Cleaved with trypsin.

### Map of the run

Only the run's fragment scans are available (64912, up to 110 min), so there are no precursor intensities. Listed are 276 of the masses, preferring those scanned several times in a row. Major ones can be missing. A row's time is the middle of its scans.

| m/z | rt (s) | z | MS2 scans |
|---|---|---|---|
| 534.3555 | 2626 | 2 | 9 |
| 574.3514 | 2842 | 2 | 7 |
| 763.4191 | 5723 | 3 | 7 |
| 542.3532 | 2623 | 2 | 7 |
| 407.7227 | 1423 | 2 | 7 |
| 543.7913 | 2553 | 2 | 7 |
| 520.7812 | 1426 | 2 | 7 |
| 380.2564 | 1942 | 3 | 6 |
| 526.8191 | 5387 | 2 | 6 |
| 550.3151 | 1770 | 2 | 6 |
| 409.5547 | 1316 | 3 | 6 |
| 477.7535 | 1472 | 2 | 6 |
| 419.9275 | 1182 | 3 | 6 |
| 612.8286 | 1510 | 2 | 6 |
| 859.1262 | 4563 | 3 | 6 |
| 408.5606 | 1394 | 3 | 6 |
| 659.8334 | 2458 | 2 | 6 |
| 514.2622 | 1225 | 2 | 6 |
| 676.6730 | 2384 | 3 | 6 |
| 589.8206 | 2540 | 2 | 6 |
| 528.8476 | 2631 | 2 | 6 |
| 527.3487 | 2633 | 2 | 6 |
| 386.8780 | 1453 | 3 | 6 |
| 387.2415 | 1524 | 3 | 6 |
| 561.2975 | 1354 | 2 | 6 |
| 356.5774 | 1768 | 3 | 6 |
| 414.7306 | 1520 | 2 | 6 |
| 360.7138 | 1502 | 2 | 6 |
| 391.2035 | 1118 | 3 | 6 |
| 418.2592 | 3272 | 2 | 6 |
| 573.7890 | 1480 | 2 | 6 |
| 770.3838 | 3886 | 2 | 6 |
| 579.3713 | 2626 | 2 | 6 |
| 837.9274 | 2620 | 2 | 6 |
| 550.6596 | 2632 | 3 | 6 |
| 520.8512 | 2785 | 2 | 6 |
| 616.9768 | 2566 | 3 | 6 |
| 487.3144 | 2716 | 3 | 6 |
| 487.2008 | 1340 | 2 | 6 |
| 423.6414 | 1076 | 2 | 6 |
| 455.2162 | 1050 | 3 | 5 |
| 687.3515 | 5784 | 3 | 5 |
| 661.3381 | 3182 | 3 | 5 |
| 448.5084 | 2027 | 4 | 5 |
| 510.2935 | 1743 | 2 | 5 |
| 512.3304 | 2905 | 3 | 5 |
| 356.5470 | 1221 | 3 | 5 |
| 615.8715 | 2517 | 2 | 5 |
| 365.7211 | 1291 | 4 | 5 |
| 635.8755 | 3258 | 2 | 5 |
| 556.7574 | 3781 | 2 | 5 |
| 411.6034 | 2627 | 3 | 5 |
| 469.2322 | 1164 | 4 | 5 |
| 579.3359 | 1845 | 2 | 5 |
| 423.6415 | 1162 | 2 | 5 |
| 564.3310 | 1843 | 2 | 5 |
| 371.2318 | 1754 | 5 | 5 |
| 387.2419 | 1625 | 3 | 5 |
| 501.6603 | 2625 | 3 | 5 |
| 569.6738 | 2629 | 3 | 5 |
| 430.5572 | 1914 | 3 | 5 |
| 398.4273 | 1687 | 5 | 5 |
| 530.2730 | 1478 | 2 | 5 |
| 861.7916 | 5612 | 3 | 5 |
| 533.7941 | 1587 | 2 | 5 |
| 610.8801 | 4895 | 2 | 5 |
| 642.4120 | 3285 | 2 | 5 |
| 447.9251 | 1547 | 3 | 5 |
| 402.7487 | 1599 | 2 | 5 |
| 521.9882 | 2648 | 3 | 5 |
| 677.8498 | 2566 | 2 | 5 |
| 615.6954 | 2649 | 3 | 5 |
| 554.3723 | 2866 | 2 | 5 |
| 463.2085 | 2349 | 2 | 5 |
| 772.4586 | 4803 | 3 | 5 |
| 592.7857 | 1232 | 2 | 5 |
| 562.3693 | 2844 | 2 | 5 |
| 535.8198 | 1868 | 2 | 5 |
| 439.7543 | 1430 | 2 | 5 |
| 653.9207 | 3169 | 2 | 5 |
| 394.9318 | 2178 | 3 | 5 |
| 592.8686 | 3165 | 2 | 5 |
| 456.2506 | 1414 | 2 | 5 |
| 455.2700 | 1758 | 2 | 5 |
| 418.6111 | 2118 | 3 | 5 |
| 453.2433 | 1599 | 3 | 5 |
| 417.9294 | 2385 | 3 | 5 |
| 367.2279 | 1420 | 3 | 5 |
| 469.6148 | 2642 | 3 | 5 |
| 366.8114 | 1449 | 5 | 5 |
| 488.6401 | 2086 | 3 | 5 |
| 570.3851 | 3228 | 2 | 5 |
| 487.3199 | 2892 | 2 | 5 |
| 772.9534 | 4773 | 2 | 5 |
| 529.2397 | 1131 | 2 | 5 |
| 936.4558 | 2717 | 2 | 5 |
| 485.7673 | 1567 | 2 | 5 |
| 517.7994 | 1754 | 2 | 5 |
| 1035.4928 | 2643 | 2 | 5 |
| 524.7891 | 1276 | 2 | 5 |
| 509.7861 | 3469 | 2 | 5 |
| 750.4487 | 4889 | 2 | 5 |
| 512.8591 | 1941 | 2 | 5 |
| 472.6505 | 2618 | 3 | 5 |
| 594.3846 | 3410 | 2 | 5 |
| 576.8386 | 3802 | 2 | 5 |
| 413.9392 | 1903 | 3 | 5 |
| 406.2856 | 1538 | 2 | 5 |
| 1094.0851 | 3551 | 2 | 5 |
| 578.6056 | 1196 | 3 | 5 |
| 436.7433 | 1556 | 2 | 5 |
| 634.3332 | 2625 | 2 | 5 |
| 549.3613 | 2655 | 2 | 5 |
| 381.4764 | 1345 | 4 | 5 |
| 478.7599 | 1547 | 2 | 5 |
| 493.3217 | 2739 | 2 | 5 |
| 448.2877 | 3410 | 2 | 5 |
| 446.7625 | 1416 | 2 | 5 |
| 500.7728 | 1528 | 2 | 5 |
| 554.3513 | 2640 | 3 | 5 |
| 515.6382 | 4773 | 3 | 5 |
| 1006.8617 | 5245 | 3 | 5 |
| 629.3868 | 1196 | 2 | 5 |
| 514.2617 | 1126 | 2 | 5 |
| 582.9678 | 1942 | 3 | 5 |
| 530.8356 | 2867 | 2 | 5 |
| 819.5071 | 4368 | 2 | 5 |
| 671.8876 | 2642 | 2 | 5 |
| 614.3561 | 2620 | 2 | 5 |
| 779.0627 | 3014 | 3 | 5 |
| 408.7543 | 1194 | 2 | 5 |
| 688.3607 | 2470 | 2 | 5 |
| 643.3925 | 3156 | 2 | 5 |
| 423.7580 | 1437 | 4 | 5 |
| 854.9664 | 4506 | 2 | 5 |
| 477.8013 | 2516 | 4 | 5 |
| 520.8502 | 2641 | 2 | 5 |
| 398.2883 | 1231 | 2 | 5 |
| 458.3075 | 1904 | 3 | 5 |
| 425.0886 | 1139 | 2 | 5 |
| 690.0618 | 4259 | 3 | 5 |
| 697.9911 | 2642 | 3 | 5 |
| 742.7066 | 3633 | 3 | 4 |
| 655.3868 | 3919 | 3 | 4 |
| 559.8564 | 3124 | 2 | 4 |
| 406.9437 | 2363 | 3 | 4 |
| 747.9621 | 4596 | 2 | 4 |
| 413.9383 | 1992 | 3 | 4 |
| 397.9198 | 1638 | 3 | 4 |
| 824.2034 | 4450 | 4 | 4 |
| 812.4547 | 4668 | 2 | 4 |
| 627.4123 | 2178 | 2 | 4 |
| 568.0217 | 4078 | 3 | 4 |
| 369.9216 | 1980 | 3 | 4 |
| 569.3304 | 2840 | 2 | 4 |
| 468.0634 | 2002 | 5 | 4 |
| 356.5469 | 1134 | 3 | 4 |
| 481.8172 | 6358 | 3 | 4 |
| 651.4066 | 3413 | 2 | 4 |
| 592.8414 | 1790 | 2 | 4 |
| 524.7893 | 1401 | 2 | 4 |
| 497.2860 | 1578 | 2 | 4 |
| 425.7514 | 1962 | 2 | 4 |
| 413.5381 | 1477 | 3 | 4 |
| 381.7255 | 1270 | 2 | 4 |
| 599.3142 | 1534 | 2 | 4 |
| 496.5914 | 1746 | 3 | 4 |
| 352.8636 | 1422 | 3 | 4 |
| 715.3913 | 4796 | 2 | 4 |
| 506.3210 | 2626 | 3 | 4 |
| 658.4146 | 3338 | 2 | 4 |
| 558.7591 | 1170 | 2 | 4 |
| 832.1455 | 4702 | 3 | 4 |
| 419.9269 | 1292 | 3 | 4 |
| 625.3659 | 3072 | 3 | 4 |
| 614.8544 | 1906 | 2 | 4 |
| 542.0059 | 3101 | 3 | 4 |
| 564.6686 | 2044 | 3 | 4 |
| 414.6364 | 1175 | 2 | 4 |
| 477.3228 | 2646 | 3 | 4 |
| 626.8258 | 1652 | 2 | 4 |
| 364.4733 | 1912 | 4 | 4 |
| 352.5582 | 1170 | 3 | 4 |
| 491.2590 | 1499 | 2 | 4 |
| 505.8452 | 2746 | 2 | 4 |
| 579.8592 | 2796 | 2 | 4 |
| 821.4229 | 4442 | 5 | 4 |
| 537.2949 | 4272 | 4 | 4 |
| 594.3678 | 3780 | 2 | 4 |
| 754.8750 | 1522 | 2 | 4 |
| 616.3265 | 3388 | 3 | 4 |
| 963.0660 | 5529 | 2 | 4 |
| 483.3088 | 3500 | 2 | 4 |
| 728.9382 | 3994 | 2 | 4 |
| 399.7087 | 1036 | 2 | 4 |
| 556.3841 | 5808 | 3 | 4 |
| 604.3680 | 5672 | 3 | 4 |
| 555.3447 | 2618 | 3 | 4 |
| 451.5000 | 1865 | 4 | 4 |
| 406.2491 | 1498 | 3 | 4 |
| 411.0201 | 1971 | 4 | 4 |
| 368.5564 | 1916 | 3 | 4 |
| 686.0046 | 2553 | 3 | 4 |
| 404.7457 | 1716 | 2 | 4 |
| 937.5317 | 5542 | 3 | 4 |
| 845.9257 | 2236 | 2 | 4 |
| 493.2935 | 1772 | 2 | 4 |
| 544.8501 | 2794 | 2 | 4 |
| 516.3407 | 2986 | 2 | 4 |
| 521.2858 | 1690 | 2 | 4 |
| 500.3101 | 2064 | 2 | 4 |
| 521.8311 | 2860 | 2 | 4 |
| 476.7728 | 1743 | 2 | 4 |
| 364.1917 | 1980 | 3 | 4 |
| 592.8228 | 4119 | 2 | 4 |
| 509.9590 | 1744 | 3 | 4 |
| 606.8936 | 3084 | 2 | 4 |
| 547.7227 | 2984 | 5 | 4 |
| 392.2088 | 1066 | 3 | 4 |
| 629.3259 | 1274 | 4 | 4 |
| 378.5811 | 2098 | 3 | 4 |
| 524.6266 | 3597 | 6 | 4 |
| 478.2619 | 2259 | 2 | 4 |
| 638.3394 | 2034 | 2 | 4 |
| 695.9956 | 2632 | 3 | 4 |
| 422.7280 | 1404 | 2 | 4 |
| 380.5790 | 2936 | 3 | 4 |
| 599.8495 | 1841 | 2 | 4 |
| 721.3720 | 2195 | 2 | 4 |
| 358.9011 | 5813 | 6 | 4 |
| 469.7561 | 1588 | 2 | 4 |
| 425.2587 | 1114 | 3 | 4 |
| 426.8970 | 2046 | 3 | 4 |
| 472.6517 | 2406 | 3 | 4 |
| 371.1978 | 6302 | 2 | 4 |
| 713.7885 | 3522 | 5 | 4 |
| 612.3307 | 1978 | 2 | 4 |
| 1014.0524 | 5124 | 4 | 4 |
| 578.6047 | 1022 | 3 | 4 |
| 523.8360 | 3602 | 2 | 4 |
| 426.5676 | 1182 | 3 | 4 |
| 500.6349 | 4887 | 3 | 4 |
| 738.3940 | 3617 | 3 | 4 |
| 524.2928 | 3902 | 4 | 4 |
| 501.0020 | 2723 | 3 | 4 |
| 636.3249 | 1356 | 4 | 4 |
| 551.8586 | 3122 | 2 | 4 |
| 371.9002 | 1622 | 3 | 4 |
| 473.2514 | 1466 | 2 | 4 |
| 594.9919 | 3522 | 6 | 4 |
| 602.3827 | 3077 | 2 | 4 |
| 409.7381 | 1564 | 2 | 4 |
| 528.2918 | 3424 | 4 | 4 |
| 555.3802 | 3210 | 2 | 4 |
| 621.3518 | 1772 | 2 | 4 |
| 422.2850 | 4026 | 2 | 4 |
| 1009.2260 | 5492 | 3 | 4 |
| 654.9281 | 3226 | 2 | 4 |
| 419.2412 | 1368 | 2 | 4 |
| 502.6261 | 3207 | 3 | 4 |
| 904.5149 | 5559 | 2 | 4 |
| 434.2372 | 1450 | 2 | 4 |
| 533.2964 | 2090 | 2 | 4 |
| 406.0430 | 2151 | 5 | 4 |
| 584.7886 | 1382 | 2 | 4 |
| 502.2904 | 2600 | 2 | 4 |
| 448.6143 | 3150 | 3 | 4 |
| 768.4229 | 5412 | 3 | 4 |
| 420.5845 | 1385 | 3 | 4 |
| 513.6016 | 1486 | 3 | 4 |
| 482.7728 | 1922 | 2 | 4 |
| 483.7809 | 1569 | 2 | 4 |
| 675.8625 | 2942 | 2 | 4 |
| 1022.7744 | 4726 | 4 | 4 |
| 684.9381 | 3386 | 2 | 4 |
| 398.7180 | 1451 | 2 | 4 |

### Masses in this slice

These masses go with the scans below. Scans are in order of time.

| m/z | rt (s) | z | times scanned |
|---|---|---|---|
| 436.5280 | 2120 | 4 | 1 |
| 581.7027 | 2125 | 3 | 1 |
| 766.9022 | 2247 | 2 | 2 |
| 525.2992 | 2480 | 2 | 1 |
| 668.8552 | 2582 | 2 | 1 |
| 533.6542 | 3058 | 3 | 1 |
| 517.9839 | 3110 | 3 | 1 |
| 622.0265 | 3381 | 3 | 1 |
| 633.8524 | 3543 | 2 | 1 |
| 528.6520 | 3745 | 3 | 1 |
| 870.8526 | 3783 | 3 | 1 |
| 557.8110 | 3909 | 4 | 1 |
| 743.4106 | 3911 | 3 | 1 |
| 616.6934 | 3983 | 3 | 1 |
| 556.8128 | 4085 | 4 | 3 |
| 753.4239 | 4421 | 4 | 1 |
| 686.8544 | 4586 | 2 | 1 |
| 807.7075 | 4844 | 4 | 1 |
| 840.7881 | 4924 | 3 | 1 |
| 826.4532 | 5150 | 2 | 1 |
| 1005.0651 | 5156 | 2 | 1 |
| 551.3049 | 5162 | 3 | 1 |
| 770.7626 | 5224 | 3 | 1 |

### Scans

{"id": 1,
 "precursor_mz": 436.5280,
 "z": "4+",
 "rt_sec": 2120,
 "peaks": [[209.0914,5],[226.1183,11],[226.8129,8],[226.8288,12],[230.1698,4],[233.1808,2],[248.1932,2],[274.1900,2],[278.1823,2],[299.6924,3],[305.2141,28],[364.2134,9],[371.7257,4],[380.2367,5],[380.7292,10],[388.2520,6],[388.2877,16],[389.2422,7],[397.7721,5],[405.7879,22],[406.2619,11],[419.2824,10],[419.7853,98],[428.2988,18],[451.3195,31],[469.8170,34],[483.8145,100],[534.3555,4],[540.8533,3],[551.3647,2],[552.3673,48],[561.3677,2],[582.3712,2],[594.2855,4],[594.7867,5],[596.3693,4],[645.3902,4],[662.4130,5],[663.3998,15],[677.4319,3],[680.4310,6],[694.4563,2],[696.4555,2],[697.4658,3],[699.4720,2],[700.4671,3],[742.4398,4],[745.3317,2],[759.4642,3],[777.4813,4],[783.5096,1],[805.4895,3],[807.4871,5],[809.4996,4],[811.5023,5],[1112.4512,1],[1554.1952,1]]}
Candidates, best first:
1. [TMTpro]-TK[TMTpro]QPQTK[TMTpro] (0.99)
Labelled peaks: {"483.8145": "b3²⁺", "419.7853": "b2²⁺", "552.3673": "y2", "451.3195": "y1", "305.2141": "whole tag", "663.3998": "y3-NH3", "226.1183": "int(QP)", "406.2619": "b1", "380.7292": "y4-NH3²⁺", "389.2422": "y4²⁺", "680.4310": "y3", "662.4130": "y3-H2O", "380.2367": "y4-H2O²⁺", "534.3555": "y2-H2O", "777.4813": "y4", "596.3693": "b5²⁺", "759.4642": "y4-H2O", "561.3677": "int(K[TMTpro]Q)"}

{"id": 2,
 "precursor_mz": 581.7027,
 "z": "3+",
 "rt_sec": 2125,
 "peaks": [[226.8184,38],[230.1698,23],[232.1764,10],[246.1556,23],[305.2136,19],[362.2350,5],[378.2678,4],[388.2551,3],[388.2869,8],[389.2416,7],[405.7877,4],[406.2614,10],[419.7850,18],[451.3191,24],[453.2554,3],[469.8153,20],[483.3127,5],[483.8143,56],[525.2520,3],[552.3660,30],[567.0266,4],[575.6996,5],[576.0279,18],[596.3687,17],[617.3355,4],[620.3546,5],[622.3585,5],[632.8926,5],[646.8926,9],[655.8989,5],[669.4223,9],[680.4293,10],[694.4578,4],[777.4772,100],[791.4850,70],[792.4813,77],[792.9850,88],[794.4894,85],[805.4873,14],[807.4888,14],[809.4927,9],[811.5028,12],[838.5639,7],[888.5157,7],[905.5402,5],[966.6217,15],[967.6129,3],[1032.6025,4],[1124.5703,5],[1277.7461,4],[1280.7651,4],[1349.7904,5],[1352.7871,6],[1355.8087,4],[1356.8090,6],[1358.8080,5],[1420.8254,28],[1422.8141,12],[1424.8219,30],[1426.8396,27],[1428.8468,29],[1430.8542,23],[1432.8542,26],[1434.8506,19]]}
Same neutral mass as scan 1, at another charge and at about the same time. Shared peaks include that scan's b2²⁺, b3²⁺, b5²⁺, y1, y2, y3, y4 and y4²⁺.
Candidates, best first:
1. [TMTpro]-TK[TMTpro]QPQTK[TMTpro] (0.99)
Labelled peaks: {"777.4772": "y4", "483.8143": "b3²⁺", "552.3660": "y2", "451.3191": "y1", "305.2136": "whole tag", "576.0279": "parent-NH3³⁺", "419.7850": "b2²⁺", "596.3687": "b5²⁺", "966.6217": "b3", "680.4293": "y3", "406.2614": "b1", "646.8926": "b6²⁺", "669.4223": "y6²⁺", "389.2416": "y4²⁺", "838.5639": "b2", "888.5157": "y5-NH3", "575.6996": "parent-H2O³⁺", "905.5402": "y5", "378.2678": "a1"}

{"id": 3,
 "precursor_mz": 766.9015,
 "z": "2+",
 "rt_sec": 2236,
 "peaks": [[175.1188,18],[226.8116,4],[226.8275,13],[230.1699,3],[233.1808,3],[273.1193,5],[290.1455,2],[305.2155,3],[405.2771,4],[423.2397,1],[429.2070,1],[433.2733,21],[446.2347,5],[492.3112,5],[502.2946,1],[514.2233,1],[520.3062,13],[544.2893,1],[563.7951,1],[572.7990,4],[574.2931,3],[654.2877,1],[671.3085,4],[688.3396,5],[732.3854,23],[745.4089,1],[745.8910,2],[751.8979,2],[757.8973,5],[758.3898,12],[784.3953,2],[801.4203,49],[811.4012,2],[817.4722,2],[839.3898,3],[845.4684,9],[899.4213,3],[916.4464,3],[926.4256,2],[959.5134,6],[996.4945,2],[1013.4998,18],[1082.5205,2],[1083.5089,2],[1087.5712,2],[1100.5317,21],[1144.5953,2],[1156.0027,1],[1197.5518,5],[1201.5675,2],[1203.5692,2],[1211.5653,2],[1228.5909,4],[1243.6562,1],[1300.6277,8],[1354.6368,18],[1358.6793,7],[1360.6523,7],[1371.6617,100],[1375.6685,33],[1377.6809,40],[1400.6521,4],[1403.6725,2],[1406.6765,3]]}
Candidates, best first:
1. [TMTpro]-QSPDINQGVDR (0.99)
Labelled peaks: {"801.4203": "y7", "732.3854": "b4", "1100.5317": "y10", "433.2733": "b1", "1013.4998": "y9", "175.1188": "y1", "520.3062": "b2", "758.3898": "parent-NH3²⁺", "845.4684": "b5", "1358.6793": "b10", "959.5134": "b6", "446.2347": "y4", "273.1193": "y2-NH3", "757.8973": "parent-H2O²⁺", "492.3112": "a2", "688.3396": "y6", "405.2771": "a1", "671.3085": "y6-NH3", "305.2155": "whole tag", "574.2931": "y5", "899.4213": "y8-NH3", "916.4464": "y8", "1144.5953": "b8", "817.4722": "a5", "290.1455": "y2", "1087.5712": "b7", "1083.5089": "y10-NH3", "1082.5205": "y10-H2O", "784.3953": "y7-NH3", "502.2946": "b2-H2O", "1243.6562": "b9", "429.2070": "y4-NH3"}

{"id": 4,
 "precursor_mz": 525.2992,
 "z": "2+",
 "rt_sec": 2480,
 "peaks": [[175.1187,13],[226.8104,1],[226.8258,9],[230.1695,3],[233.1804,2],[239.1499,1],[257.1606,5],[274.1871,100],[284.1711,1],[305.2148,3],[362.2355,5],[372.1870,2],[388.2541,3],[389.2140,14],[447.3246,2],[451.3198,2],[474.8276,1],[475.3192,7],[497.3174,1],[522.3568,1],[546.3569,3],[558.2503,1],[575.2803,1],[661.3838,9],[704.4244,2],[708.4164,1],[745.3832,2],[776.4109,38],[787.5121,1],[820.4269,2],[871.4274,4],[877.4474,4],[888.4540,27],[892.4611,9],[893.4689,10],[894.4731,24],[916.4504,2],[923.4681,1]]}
Candidates, best first:
1. [TMTpro]-GIADDVR (0.99)
Labelled peaks: {"274.1871": "y2", "776.4109": "b5", "389.2140": "y3", "175.1187": "y1", "661.3838": "b4", "475.3192": "b2", "362.2355": "b1", "257.1606": "y2-NH3", "546.3569": "b3", "305.2148": "whole tag", "447.3246": "a2", "372.1870": "y3-NH3", "575.2803": "y5", "558.2503": "y5-NH3"}

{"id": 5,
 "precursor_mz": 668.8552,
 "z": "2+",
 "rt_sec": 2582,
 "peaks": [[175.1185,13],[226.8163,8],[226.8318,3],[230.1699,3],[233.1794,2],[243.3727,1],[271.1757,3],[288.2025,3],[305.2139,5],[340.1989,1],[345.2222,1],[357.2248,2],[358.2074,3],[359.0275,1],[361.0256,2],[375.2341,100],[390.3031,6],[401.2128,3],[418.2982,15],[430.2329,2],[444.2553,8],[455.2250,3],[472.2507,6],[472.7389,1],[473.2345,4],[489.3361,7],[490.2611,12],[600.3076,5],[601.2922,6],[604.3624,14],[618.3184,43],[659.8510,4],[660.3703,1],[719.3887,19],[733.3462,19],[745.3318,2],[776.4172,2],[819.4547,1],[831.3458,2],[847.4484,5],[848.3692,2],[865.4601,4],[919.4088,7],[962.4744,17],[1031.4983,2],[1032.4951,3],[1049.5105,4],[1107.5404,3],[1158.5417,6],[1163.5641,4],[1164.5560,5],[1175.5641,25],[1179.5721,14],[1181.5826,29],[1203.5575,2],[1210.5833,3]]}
Candidates, best first:
1. [TMTpro]-IADDQN[Deamidated]SLR (0.99)
Labelled peaks: {"375.2341": "y3", "618.3184": "y5", "719.3887": "b4", "733.3462": "y6", "962.4744": "b6", "418.2982": "b1", "604.3624": "b3", "175.1185": "y1", "490.2611": "y4", "919.4088": "y8", "489.3361": "b2", "601.2922": "y5-NH3", "472.2507": "y4-H2O", "390.3031": "a1", "305.2139": "whole tag", "847.4484": "b5", "600.3076": "y5-H2O", "1049.5105": "b7", "473.2345": "y4-NH3", "659.8510": "parent-H2O²⁺", "271.1757": "y2-NH3", "358.2074": "y3-NH3", "288.2025": "y2", "848.3692": "y7", "831.3458": "y7-NH3", "1031.4983": "b7-H2O", "357.2248": "y3-H2O", "819.4547": "a5"}

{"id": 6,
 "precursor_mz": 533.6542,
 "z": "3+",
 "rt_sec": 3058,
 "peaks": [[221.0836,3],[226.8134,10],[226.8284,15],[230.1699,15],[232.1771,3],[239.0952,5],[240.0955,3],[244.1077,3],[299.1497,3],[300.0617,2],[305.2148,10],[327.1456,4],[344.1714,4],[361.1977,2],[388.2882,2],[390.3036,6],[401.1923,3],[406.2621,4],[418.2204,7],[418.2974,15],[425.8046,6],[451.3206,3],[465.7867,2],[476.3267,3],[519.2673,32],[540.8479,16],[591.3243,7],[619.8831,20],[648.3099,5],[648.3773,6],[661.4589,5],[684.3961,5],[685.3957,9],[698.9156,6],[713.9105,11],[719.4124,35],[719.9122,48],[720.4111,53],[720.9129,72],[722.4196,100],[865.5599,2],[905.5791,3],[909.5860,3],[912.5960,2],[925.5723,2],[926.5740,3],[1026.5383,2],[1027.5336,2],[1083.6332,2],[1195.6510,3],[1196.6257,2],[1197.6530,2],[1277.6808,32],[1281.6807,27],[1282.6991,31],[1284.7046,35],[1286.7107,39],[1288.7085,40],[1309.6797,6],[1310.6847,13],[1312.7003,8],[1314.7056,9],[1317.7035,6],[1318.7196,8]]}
Candidates, best first:
1. [TMTpro]-IK[TMTpro]TETGWR (0.90)
Labelled peaks: {"519.2673": "y4", "619.8831": "b6²⁺", "540.8479": "b4²⁺", "418.2974": "b1", "305.2148": "whole tag", "418.2204": "y3", "390.3036": "a1", "425.8046": "b2²⁺", "648.3099": "y5", "344.1714": "y2-NH3", "476.3267": "b3²⁺", "401.1923": "y3-NH3", "361.1977": "y2"}

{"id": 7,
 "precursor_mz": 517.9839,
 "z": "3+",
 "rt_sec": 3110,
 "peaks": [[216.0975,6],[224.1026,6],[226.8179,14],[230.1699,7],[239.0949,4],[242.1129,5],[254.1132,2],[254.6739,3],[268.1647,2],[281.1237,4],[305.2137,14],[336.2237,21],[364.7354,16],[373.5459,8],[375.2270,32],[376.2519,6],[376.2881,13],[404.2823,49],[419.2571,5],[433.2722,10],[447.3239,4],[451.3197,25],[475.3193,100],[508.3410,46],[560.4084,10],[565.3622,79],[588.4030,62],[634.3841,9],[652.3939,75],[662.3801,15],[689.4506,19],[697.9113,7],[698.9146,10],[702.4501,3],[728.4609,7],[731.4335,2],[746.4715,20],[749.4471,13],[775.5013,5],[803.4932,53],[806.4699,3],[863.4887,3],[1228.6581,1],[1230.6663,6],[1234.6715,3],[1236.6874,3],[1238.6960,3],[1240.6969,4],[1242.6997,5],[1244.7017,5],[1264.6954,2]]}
Candidates, best first:
1. [TMTpro]-VAITGGPSGGK[TMTpro] (0.99)
Labelled peaks: {"475.3193": "b2", "565.3622": "y3", "652.3939": "y4", "588.4030": "b3", "803.4932": "b6", "404.2823": "b1", "508.3410": "y2", "375.2270": "y5²⁺", "451.3197": "y1", "746.4715": "b5", "689.4506": "b4", "305.2137": "whole tag", "749.4471": "y5", "376.2881": "a1", "560.4084": "a3", "634.3841": "y4-H2O", "728.4609": "b5-H2O", "224.1026": "int(GPS-H2O)", "216.0975": "int(TGG)", "242.1129": "int(GPS)", "775.5013": "a6", "447.3239": "a2", "863.4887": "y7", "254.6739": "y2²⁺", "806.4699": "y6", "731.4335": "y5-H2O"}

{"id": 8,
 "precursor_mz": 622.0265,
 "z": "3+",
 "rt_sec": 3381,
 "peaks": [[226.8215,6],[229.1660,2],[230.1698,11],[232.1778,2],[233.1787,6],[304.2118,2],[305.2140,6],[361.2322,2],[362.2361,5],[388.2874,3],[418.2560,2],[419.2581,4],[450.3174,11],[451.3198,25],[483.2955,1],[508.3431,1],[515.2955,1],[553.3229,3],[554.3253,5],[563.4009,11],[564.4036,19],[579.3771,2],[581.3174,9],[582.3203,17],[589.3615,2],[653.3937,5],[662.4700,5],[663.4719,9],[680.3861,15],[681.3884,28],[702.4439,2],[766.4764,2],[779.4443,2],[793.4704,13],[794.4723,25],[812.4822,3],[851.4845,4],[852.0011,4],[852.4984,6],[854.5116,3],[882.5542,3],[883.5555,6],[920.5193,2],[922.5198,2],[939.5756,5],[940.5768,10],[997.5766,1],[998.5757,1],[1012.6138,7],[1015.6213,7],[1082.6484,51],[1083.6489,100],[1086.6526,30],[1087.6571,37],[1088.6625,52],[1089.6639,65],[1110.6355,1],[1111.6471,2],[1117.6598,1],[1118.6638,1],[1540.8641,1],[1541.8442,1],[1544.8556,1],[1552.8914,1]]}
Candidates, best first:
1. [TMTpro]-NIGIM[Oxidation]AHIDAGK[TMTpro] (0.90)
Labelled peaks: {"451.3198": "y1", "305.2140": "whole tag", "419.2581": "b1", "920.5193": "b6", "589.3615": "b3", "702.4439": "b4", "579.3771": "y3", "508.3431": "y2", "998.5757": "y7-H2O iso1", "997.5766": "y7-H2O"}

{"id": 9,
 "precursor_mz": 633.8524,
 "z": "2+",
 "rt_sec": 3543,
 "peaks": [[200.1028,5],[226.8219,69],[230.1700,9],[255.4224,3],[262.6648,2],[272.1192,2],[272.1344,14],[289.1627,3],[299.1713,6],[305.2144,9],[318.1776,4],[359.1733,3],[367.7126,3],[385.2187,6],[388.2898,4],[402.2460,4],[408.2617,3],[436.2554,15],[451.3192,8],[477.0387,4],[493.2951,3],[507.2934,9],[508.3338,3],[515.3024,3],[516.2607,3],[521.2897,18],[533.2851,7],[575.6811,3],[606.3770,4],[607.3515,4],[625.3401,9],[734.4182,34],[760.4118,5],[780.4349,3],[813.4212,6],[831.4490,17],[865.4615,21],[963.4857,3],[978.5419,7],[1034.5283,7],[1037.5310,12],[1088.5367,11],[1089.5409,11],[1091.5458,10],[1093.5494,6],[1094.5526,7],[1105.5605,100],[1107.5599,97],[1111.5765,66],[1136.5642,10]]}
Candidates, best first:
1. [TMTpro]-MAQVMLNR (0.99)
Labelled peaks: {"734.4182": "b4", "865.4615": "b5", "831.4490": "y7", "436.2554": "b1", "272.1344": "y2-NH3", "507.2934": "b2", "305.2144": "whole tag", "625.3401": "parent-NH3²⁺", "533.2851": "y4", "978.5419": "b6", "385.2187": "y3-NH3", "299.1713": "int(AQV)", "760.4118": "y6", "402.2460": "y3", "607.3515": "a3", "289.1627": "y2", "359.1733": "int(QVM)", "408.2617": "a1", "516.2607": "y4-NH3"}

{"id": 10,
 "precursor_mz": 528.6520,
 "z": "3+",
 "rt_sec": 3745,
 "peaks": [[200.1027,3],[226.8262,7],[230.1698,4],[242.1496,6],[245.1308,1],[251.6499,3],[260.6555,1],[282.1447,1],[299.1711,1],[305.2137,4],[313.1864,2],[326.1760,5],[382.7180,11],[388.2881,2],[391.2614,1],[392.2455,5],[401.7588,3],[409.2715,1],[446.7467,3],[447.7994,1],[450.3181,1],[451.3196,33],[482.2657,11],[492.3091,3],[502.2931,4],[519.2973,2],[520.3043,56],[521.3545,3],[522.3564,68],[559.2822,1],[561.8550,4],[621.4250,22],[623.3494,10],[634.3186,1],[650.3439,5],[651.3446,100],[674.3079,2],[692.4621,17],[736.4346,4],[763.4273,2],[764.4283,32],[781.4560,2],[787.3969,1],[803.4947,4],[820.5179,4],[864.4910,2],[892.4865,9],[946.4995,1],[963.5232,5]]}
Candidates, best first:
1. [TMTpro]-SQMLQAVAK[TMTpro] (0.99)
Labelled peaks: {"651.3446": "b3", "522.3564": "y2", "520.3043": "b2", "451.3196": "y1", "764.4283": "b4", "621.4250": "y3", "692.4621": "y4", "623.3494": "a3", "892.4865": "b5", "242.1496": "int(LQ)", "963.5232": "b6", "392.2455": "b1", "736.4346": "a4", "502.2931": "b2-H2O", "305.2137": "whole tag", "803.4947": "y5-NH3", "820.5179": "y5", "200.1027": "int(QA)", "492.3091": "a2", "864.4910": "a5", "313.1864": "int(LQA)", "946.4995": "b6-NH3", "634.3186": "b3-NH3", "299.1711": "int(QAV)", "245.1308": "int(ML)"}

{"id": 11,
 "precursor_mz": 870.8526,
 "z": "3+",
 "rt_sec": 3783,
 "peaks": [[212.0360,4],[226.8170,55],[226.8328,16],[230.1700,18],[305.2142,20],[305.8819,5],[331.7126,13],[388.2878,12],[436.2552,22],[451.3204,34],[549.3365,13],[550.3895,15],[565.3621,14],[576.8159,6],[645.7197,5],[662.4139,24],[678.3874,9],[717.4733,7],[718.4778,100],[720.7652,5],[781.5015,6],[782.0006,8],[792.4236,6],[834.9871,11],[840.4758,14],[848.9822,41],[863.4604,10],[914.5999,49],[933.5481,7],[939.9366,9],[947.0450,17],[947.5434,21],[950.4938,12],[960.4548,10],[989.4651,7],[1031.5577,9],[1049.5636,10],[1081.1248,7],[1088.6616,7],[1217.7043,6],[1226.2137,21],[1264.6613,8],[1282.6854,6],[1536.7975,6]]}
Candidates, best first:
1. [TMTpro]-MIENASVQSK[TMTpro]PVPAVK[TMTpro] (0.99)
Labelled peaks: {"718.4778": "y4", "914.5999": "y6", "848.9822": "b10²⁺", "451.3204": "y1", "436.2552": "b1", "947.5434": "b12²⁺ iso1", "305.2142": "whole tag", "947.0450": "b12²⁺", "550.3895": "y2", "840.4758": "b10-NH3²⁺", "549.3365": "b2", "950.4938": "b6", "863.4604": "b5", "1049.5636": "b7", "678.3874": "b3", "1031.5577": "b7-H2O", "1264.6613": "b9", "782.0006": "y9²⁺ iso1", "717.4733": "y8²⁺", "792.4236": "b4", "781.5015": "y9²⁺"}

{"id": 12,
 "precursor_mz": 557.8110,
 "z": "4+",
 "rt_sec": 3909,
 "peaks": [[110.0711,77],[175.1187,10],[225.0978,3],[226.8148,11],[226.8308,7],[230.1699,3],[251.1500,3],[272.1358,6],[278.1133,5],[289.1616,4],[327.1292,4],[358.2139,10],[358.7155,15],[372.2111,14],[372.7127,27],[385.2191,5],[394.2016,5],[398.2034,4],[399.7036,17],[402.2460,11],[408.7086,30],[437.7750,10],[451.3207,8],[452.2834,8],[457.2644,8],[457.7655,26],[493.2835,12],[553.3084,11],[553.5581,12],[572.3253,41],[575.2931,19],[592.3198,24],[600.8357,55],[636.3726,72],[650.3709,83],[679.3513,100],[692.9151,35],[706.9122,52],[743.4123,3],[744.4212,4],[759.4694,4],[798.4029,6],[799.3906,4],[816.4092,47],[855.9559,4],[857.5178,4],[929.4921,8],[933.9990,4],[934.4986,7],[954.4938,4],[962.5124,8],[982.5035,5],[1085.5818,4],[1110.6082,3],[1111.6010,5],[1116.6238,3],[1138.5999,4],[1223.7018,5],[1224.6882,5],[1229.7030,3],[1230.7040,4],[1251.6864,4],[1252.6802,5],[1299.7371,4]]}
Candidates, best first:
1. [TMTpro]-GGVSLRPGDGVIHSW[Trp->Kynurenin]LNR (0.90)
Labelled peaks: {"679.3513": "y5", "650.3709": "b11²⁺", "110.0711": "immonium H", "600.8357": "b10²⁺", "706.9122": "b12²⁺", "816.4092": "y6", "572.3253": "b9²⁺", "408.7086": "y6²⁺", "592.3198": "y4", "575.2931": "y4-NH3", "399.7036": "y6-H2O²⁺", "553.5581": "parent-NH3⁴⁺", "553.3084": "parent-H2O⁴⁺", "402.2460": "y3", "175.1187": "y1", "437.7750": "b6²⁺", "929.4921": "y7", "934.4986": "y17²⁺ iso1", "272.1358": "y2-NH3", "798.4029": "y6-H2O", "278.1133": "int(SW[Trp->Kynurenin])", "385.2191": "y3-NH3", "857.5178": "b6-NH3", "327.1292": "int(PGDG)", "933.9990": "y17²⁺", "289.1616": "y2", "799.3906": "y6-NH3", "1299.7371": "b11", "855.9559": "y15²⁺", "1085.5818": "y9", "225.0978": "int(HS)", "251.1500": "int(IH)", "743.4123": "parent³⁺"}

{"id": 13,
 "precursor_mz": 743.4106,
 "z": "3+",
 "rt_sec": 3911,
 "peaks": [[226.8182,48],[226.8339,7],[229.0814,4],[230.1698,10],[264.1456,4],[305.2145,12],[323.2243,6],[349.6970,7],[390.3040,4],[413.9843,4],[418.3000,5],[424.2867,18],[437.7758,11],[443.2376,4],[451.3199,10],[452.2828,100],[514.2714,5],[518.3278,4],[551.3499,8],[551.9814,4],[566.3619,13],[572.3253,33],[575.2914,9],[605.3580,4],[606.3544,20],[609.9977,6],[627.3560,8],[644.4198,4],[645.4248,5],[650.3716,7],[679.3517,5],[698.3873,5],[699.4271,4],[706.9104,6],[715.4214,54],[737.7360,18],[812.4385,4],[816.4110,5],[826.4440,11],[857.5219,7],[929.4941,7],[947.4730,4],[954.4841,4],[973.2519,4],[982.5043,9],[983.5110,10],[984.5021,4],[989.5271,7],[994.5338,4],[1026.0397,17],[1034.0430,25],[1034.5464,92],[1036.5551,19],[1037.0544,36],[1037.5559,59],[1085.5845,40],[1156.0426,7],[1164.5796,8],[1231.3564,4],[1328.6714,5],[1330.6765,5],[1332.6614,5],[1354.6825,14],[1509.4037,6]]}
Candidates, best first:
1. [TMTpro]-GGVSLRPGDGVIHSW[Trp->Kynurenin]LNR (0.35)
2. none of these (0.65)
Labelled peaks: {"1085.5845": "y9", "572.3253": "b9²⁺", "737.7360": "parent-NH3³⁺", "1354.6825": "y12", "305.2145": "whole tag", "437.7758": "b6²⁺", "575.2914": "y4-NH3", "929.4941": "y7", "650.3716": "b11²⁺", "857.5219": "b6-NH3", "706.9104": "b12²⁺", "679.3517": "y5", "816.4110": "y6", "605.3580": "b4", "518.3278": "b3", "812.4385": "y14²⁺"}

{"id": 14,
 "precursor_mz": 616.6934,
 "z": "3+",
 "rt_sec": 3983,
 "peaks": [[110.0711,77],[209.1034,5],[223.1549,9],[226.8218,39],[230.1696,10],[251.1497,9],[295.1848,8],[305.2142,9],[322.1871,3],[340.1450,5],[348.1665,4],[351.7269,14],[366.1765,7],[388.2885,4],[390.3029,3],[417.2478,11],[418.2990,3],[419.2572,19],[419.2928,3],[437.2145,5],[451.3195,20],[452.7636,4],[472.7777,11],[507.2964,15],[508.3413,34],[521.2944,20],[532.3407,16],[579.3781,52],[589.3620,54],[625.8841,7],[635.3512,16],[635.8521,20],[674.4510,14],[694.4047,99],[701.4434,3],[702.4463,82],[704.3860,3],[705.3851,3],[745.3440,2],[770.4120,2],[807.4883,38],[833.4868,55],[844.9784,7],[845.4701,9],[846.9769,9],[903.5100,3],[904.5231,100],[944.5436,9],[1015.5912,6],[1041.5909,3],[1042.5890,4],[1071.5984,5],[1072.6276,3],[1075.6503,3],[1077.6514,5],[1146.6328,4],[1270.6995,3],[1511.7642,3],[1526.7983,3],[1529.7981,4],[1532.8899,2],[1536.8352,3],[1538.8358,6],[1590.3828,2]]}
Compared with scan 8, this peptide measures about 16.00 Da lighter. Recurring here: scan 8's b1, b3, b4, y1, y2 and y3. Shifted by that mass: that scan's b6 to 904.5231.
Candidates, best first:
1. [TMTpro]-NIGIMAHIDAGK[TMTpro] (0.99)
Labelled peaks: {"904.5231": "b6", "694.4047": "y4", "702.4463": "b4", "110.0711": "immonium H", "833.4868": "b5", "589.3620": "b3", "579.3781": "y3", "807.4883": "y5", "508.3413": "y2", "451.3195": "y1", "521.2944": "b7²⁺", "635.8521": "b9²⁺ iso1", "419.2572": "b1", "635.3512": "b9²⁺", "532.3407": "b2", "674.4510": "a4", "472.7777": "y6²⁺", "944.5436": "y6", "305.2142": "whole tag", "223.1549": "int(HI-CO)", "251.1497": "int(HI)", "366.1765": "int(HID)", "1015.5912": "y7", "437.2145": "int(AHID)", "209.1034": "int(AH)", "340.1450": "int(MAH)", "1146.6328": "y8", "1042.5890": "b7 iso1", "1041.5909": "b7", "322.1871": "int(AHI)"}

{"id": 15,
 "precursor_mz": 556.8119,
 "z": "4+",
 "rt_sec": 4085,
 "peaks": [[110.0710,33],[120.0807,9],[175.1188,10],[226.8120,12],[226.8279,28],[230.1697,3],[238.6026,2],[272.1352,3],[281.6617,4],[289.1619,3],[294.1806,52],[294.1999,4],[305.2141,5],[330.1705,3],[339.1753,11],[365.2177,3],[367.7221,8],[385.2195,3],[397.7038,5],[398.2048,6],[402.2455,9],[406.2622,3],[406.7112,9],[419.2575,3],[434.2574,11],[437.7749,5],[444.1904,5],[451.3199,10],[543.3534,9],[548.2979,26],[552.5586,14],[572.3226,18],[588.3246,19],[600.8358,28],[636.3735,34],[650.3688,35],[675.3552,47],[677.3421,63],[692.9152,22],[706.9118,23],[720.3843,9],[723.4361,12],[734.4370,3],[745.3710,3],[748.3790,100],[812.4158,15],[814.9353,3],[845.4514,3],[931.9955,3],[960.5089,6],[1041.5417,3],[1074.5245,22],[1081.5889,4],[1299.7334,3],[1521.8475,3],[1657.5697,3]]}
Relative to scan 12, the neutral mass is about 4.00 Da lighter. The peaks in common include that scan's b9²⁺, b10²⁺, b11, b11²⁺, b12²⁺, y1, y2 and y3. Moved by the same mass, divided by the ion's charge: that scan's y4 to 588.3246, y5 to 675.3552, y6 to 812.4158, y6²⁺ to 406.7112, y9 to 1081.5889.
Candidates, best first:
1. [TMTpro]-GGVSLRPGDGVIHSWLNR (0.99)
Labelled peaks: {"675.3552": "y5", "650.3688": "b11²⁺", "110.0710": "immonium H", "600.8358": "b10²⁺", "706.9118": "b12²⁺", "588.3246": "y4", "572.3226": "b9²⁺", "812.4158": "y6", "552.5586": "parent-NH3⁴⁺", "175.1188": "y1", "406.7112": "y6²⁺", "402.2455": "y3", "437.7749": "b6²⁺", "397.7038": "y6-H2O²⁺", "305.2141": "whole tag", "1081.5889": "y9", "845.4514": "y15-NH3²⁺", "1299.7334": "b11", "385.2195": "y3-NH3", "419.2575": "b2", "289.1619": "y2", "931.9955": "y17²⁺", "272.1352": "y2-NH3"}

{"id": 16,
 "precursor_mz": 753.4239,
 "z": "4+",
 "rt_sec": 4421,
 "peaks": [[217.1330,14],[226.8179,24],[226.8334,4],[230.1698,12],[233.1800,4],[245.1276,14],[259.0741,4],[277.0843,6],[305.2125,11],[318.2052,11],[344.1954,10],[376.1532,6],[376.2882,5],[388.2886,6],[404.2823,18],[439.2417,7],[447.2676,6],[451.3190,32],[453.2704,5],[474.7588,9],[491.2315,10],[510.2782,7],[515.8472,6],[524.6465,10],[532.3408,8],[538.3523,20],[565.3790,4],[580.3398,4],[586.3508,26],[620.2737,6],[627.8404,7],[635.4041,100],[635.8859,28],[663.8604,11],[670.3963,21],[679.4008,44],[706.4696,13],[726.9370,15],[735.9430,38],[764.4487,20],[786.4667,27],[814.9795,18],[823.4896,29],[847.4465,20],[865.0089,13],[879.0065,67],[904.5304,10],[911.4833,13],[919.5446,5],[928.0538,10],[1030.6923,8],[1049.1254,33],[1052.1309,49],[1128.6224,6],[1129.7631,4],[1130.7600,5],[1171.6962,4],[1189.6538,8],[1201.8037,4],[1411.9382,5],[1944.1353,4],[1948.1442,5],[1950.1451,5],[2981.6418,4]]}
Candidates, best first:
1. [TMTpro]-K[TMTpro]FTGEVSLTGQPFVM[Oxidation]EPSK[TMTpro] (0.99)
Labelled peaks: {"635.4041": "y3", "879.0065": "b11²⁺", "679.4008": "b7²⁺", "735.9430": "b8²⁺", "451.3190": "y1", "635.8859": "b6²⁺", "786.4667": "b9²⁺", "586.3508": "b5²⁺", "670.3963": "b7-H2O²⁺", "538.3523": "y2", "764.4487": "y4", "814.9795": "b10²⁺", "726.9370": "b8-H2O²⁺", "217.1330": "int(PF-CO)", "245.1276": "int(PF)", "911.4833": "y5", "318.2052": "y3²⁺", "305.2125": "whole tag", "491.2315": "int(PFVM[Oxidation])", "344.1954": "int(PFV)", "627.8404": "y8²⁺", "620.2737": "int(PFVM[Oxidation]E)", "376.1532": "int(VM[Oxidation]E)", "277.0843": "int(M[Oxidation]E)", "1171.6962": "b5", "259.0741": "int(M[Oxidation]E-H2O)"}
Probably co-isolated: [TMTpro]-VQGEEPLAVFK[TMTpro]K[TMTpro], 3+, precursor 753.13. Ions: b2 532.3408, b5 847.4465, y3 1030.6923, b8 1128.6224, y4 1129.7631

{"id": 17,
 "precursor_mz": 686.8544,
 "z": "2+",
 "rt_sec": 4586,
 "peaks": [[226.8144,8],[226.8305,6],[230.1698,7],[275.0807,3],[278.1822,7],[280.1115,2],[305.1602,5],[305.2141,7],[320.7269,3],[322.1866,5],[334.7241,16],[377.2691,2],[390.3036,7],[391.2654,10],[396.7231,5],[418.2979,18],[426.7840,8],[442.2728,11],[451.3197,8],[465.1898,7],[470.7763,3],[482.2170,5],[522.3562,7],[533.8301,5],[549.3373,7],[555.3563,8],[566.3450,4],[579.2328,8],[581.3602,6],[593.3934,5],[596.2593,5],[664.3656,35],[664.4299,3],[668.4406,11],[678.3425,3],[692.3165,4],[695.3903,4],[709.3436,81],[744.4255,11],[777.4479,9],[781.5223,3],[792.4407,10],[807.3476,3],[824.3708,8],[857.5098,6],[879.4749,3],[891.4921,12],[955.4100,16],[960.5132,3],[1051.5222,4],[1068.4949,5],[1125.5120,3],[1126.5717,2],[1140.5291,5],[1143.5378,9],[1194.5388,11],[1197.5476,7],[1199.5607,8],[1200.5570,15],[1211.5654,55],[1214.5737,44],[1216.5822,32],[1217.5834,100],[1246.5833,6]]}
Candidates, best first:
1. [TMTpro]-LMDLNC[Carbamidomethyl]FR (0.99)
Labelled peaks: {"709.3436": "y5", "664.3656": "b3", "418.2979": "b1", "955.4100": "y7", "891.4921": "b5", "777.4479": "b4", "824.3708": "y6", "579.2328": "y4-NH3", "549.3373": "b2", "465.1898": "y3-NH3", "390.3036": "a1", "305.2141": "whole tag", "322.1866": "y2", "482.2170": "y3", "596.2593": "y4", "305.1602": "y2-NH3", "1051.5222": "b6", "692.3165": "y5-NH3", "807.3476": "y6-NH3", "678.3425": "parent-NH3²⁺"}

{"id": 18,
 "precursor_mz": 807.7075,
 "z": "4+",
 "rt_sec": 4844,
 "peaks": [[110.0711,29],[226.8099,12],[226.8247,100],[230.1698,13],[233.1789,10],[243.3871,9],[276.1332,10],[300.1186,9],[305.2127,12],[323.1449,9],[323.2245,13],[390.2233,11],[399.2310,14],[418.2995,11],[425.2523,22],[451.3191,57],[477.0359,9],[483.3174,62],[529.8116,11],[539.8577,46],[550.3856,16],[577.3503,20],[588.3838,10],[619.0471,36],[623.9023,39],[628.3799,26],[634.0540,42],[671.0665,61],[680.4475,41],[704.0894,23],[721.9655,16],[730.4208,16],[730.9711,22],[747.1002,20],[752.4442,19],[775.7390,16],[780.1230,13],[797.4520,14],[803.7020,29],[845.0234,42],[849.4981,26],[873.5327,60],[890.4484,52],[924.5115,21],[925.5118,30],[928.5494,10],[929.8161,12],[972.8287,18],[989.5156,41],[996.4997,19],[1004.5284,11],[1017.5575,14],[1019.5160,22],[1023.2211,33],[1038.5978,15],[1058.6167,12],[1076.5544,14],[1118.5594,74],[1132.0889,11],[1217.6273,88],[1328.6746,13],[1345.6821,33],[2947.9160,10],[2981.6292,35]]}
Candidates, best first:
1. [TMTpro]-LK[TMTpro]DLPAITLDGHQVEVC[Carbamidomethyl]ANIGTVR (0.99)
Labelled peaks: {"1217.6273": "y11", "1118.5594": "y10", "483.3174": "b3²⁺", "671.0665": "b13³⁺", "873.5327": "b11²⁺", "890.4484": "y8", "539.8577": "b4²⁺", "845.0234": "b10²⁺", "989.5156": "y9", "680.4475": "b7²⁺", "623.9023": "b6²⁺", "1345.6821": "y12", "110.0711": "immonium H", "628.3799": "b12³⁺", "704.0894": "b14³⁺", "730.9711": "b8²⁺", "747.1002": "b15³⁺", "730.4208": "y7", "721.9655": "b8-H2O²⁺", "780.1230": "b16³⁺", "305.2127": "whole tag", "418.2995": "b1", "1132.0889": "y21²⁺", "588.3838": "b5²⁺", "323.1449": "int(GHQ)"}

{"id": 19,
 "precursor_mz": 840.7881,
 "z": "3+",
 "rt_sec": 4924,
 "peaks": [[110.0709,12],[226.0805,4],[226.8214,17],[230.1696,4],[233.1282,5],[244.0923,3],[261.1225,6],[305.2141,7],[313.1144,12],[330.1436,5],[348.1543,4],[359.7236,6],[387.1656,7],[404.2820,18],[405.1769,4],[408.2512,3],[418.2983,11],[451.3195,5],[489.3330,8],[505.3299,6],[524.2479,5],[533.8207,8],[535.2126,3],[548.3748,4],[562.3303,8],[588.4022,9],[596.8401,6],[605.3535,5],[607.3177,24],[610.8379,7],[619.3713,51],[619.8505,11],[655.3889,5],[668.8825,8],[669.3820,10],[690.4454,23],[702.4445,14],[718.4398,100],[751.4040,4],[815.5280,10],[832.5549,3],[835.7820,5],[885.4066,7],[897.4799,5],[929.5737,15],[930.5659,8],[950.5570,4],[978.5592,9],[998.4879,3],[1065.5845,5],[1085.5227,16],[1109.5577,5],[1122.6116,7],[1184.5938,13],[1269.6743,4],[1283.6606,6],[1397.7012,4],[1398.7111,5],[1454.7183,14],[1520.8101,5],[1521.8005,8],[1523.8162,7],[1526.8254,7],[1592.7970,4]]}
Candidates, best first:
1. [TMTpro]-IAVNLNHGNVVSIYDFGVER (0.99)
Labelled peaks: {"607.3177": "y5", "1085.5227": "y9", "929.5737": "b6", "702.4445": "b4", "1454.7183": "y13", "1184.5938": "y10", "110.0709": "immonium H", "418.2983": "b1", "669.3820": "b10²⁺ iso1", "815.5280": "b5", "588.4022": "b3", "668.8825": "b10²⁺", "489.3330": "b2", "533.8207": "b7²⁺", "562.3303": "b8²⁺", "610.8379": "b9-NH3²⁺", "885.4066": "y7", "305.2141": "whole tag", "1283.6606": "y11", "1398.7111": "y12 iso1", "1397.7012": "y12", "998.4879": "y8"}

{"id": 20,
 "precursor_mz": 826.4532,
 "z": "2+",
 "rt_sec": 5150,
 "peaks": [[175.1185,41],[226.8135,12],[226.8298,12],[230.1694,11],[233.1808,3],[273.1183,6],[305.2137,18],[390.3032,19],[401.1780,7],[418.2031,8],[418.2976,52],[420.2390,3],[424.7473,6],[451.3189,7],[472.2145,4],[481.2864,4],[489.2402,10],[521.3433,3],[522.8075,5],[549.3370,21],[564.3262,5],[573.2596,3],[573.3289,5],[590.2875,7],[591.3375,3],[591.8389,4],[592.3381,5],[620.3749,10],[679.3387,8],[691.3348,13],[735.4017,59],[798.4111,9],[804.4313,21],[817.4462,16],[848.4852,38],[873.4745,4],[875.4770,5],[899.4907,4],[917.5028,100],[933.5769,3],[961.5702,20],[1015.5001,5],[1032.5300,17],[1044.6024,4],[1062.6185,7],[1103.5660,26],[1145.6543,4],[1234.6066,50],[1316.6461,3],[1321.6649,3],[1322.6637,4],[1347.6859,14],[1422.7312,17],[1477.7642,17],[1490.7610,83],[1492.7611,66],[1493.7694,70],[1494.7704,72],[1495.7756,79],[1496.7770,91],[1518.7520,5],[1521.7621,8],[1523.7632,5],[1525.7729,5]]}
Candidates, best first:
1. [TMTpro]-LMADLLTTAGADR (0.50)
2. [TMTpro]-LMADLITTAGADR (0.50)
Leucine and isoleucine cannot be told apart here.
Labelled peaks (top candidate): {"917.5028": "y9", "735.4017": "b4", "418.2976": "b1", "1234.6066": "y12", "175.1185": "y1", "848.4852": "b5", "1103.5660": "y11", "549.3370": "b2", "961.5702": "b6", "390.3032": "a1", "305.2137": "whole tag", "1032.5300": "y10", "817.4462": "parent-H2O²⁺", "691.3348": "y7", "489.2402": "y5", "620.3749": "b3", "418.2031": "y4", "1062.6185": "b7", "590.2875": "y6", "401.1780": "y4-NH3", "273.1183": "y2-NH3", "1015.5001": "y10-NH3", "1145.6543": "b8-H2O", "1044.6024": "b7-H2O", "899.4907": "y9-H2O", "472.2145": "y5-NH3", "573.2596": "y6-NH3", "521.3433": "a2", "933.5769": "a6"}

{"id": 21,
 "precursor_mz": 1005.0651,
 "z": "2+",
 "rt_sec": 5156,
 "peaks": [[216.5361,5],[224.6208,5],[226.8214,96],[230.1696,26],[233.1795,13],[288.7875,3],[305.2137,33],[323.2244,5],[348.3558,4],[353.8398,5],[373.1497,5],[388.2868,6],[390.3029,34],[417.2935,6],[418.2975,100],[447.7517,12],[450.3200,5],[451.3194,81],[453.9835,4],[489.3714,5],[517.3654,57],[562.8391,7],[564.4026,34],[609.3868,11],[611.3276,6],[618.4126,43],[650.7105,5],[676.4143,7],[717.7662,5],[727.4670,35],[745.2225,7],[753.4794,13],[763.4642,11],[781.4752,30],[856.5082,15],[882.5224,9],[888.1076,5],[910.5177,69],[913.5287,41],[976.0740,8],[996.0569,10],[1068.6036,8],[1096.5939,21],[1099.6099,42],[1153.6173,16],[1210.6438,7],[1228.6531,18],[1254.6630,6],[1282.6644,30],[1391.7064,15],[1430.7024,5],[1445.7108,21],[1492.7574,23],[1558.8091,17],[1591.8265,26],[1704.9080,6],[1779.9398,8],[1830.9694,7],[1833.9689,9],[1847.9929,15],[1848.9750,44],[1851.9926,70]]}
Candidates, best first:
1. [TMTpro]-IVTYEWGEYLK[TMTpro] (0.99)
Labelled peaks: {"418.2975": "b1", "451.3194": "y1", "910.5177": "b5", "517.3654": "b2", "618.4126": "b3", "1099.6099": "y6", "913.5287": "y5", "727.4670": "y3", "390.3029": "a1", "564.4026": "y2", "305.2137": "whole tag", "1282.6644": "b8", "781.4752": "b4", "1591.8265": "y10", "1492.7574": "y9", "1445.7108": "b9", "1096.5939": "b6", "1228.6531": "y7", "1558.8091": "b10", "1153.6173": "b7", "1391.7064": "y8", "856.5082": "y4", "753.4794": "a4", "763.4642": "b4-H2O", "996.0569": "parent-H2O²⁺", "882.5224": "a5", "1068.6036": "a6", "1210.6438": "y7-H2O", "1254.6630": "a8", "489.3714": "a2", "373.1497": "int(EWG)"}

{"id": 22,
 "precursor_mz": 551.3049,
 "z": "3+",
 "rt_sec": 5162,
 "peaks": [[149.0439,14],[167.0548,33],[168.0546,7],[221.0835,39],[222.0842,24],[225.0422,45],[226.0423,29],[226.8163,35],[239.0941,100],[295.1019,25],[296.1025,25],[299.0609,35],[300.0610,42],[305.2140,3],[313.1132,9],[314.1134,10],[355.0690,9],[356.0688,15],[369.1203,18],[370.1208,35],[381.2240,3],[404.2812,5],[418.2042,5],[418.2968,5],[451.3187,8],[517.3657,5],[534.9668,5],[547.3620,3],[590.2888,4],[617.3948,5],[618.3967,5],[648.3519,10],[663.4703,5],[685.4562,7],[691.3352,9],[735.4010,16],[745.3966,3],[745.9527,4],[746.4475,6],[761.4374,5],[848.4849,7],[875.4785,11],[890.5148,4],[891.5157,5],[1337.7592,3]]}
Candidates, best first:
1. [TMTpro]-LMADLLTTAGADR (0.45)
2. [TMTpro]-LMADLITTAGADR (0.45)
Leucine and isoleucine cannot be told apart here.
Labelled peaks (top candidate): {"735.4010": "b4", "691.3352": "y7", "848.4849": "b5", "418.2968": "b1", "418.2042": "y4", "590.2888": "y6", "305.2140": "whole tag"}

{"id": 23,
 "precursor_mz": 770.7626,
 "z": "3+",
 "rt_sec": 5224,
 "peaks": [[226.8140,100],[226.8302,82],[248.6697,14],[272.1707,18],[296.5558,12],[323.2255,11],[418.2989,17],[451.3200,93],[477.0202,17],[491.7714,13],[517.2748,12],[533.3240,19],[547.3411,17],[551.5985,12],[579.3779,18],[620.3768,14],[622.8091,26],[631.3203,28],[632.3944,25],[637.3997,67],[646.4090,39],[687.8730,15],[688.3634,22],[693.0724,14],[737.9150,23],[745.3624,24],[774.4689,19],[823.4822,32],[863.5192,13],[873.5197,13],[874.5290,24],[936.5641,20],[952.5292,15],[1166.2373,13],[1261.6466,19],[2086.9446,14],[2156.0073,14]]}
Candidates, best first:
1. [TMTpro]-LEVGSNENNILWWK[TMTpro] (0.99)
Labelled peaks: {"451.3200": "y1", "637.3997": "y2", "646.4090": "b3", "823.4822": "y3", "936.5641": "y4", "1261.6466": "b9", "418.2989": "b1", "547.3411": "b2", "620.3768": "y2-NH3"}

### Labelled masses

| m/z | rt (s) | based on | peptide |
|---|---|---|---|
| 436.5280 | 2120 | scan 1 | [TMTpro]-TK[TMTpro]QPQTK[TMTpro] |
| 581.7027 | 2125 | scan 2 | [TMTpro]-TK[TMTpro]QPQTK[TMTpro] |
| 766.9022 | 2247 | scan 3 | [TMTpro]-QSPDINQGVDR |
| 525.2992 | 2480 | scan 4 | [TMTpro]-GIADDVR |
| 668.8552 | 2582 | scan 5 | [TMTpro]-IADDQN[Deamidated]SLR |
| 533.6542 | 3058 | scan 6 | [TMTpro]-IK[TMTpro]TETGWR |
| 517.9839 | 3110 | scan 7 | [TMTpro]-VAITGGPSGGK[TMTpro] |
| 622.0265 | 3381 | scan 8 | [TMTpro]-NIGIM[Oxidation]AHIDAGK[TMTpro] |
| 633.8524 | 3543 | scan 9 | [TMTpro]-MAQVMLNR |
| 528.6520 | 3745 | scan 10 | [TMTpro]-SQMLQAVAK[TMTpro] |
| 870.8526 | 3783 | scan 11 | [TMTpro]-MIENASVQSK[TMTpro]PVPAVK[TMTpro] |
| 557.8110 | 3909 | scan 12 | [TMTpro]-GGVSLRPGDGVIHSW[Trp->Kynurenin]LNR |
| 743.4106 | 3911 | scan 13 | [TMTpro]-GGVSLRPGDGVIHSW[Trp->Kynurenin]LNR (only a guess) |
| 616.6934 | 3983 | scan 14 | [TMTpro]-NIGIMAHIDAGK[TMTpro] |
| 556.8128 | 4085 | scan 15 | [TMTpro]-GGVSLRPGDGVIHSWLNR |
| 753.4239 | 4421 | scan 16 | [TMTpro]-K[TMTpro]FTGEVSLTGQPFVM[Oxidation]EPSK[TMTpro] |
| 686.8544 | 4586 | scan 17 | [TMTpro]-LMDLNC[Carbamidomethyl]FR |
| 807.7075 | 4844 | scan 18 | [TMTpro]-LK[TMTpro]DLPAITLDGHQVEVC[Carbamidomethyl]ANIGTVR |
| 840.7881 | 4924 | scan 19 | [TMTpro]-IAVNLNHGNVVSIYDFGVER |
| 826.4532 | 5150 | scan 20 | [TMTpro]-LMADLLTTAGADR (I or L uncertain) |
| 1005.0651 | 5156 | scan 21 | [TMTpro]-IVTYEWGEYLK[TMTpro] |
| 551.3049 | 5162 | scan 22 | [TMTpro]-LMADLLTTAGADR (I or L uncertain) |
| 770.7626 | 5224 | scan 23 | [TMTpro]-LEVGSNENNILWWK[TMTpro] |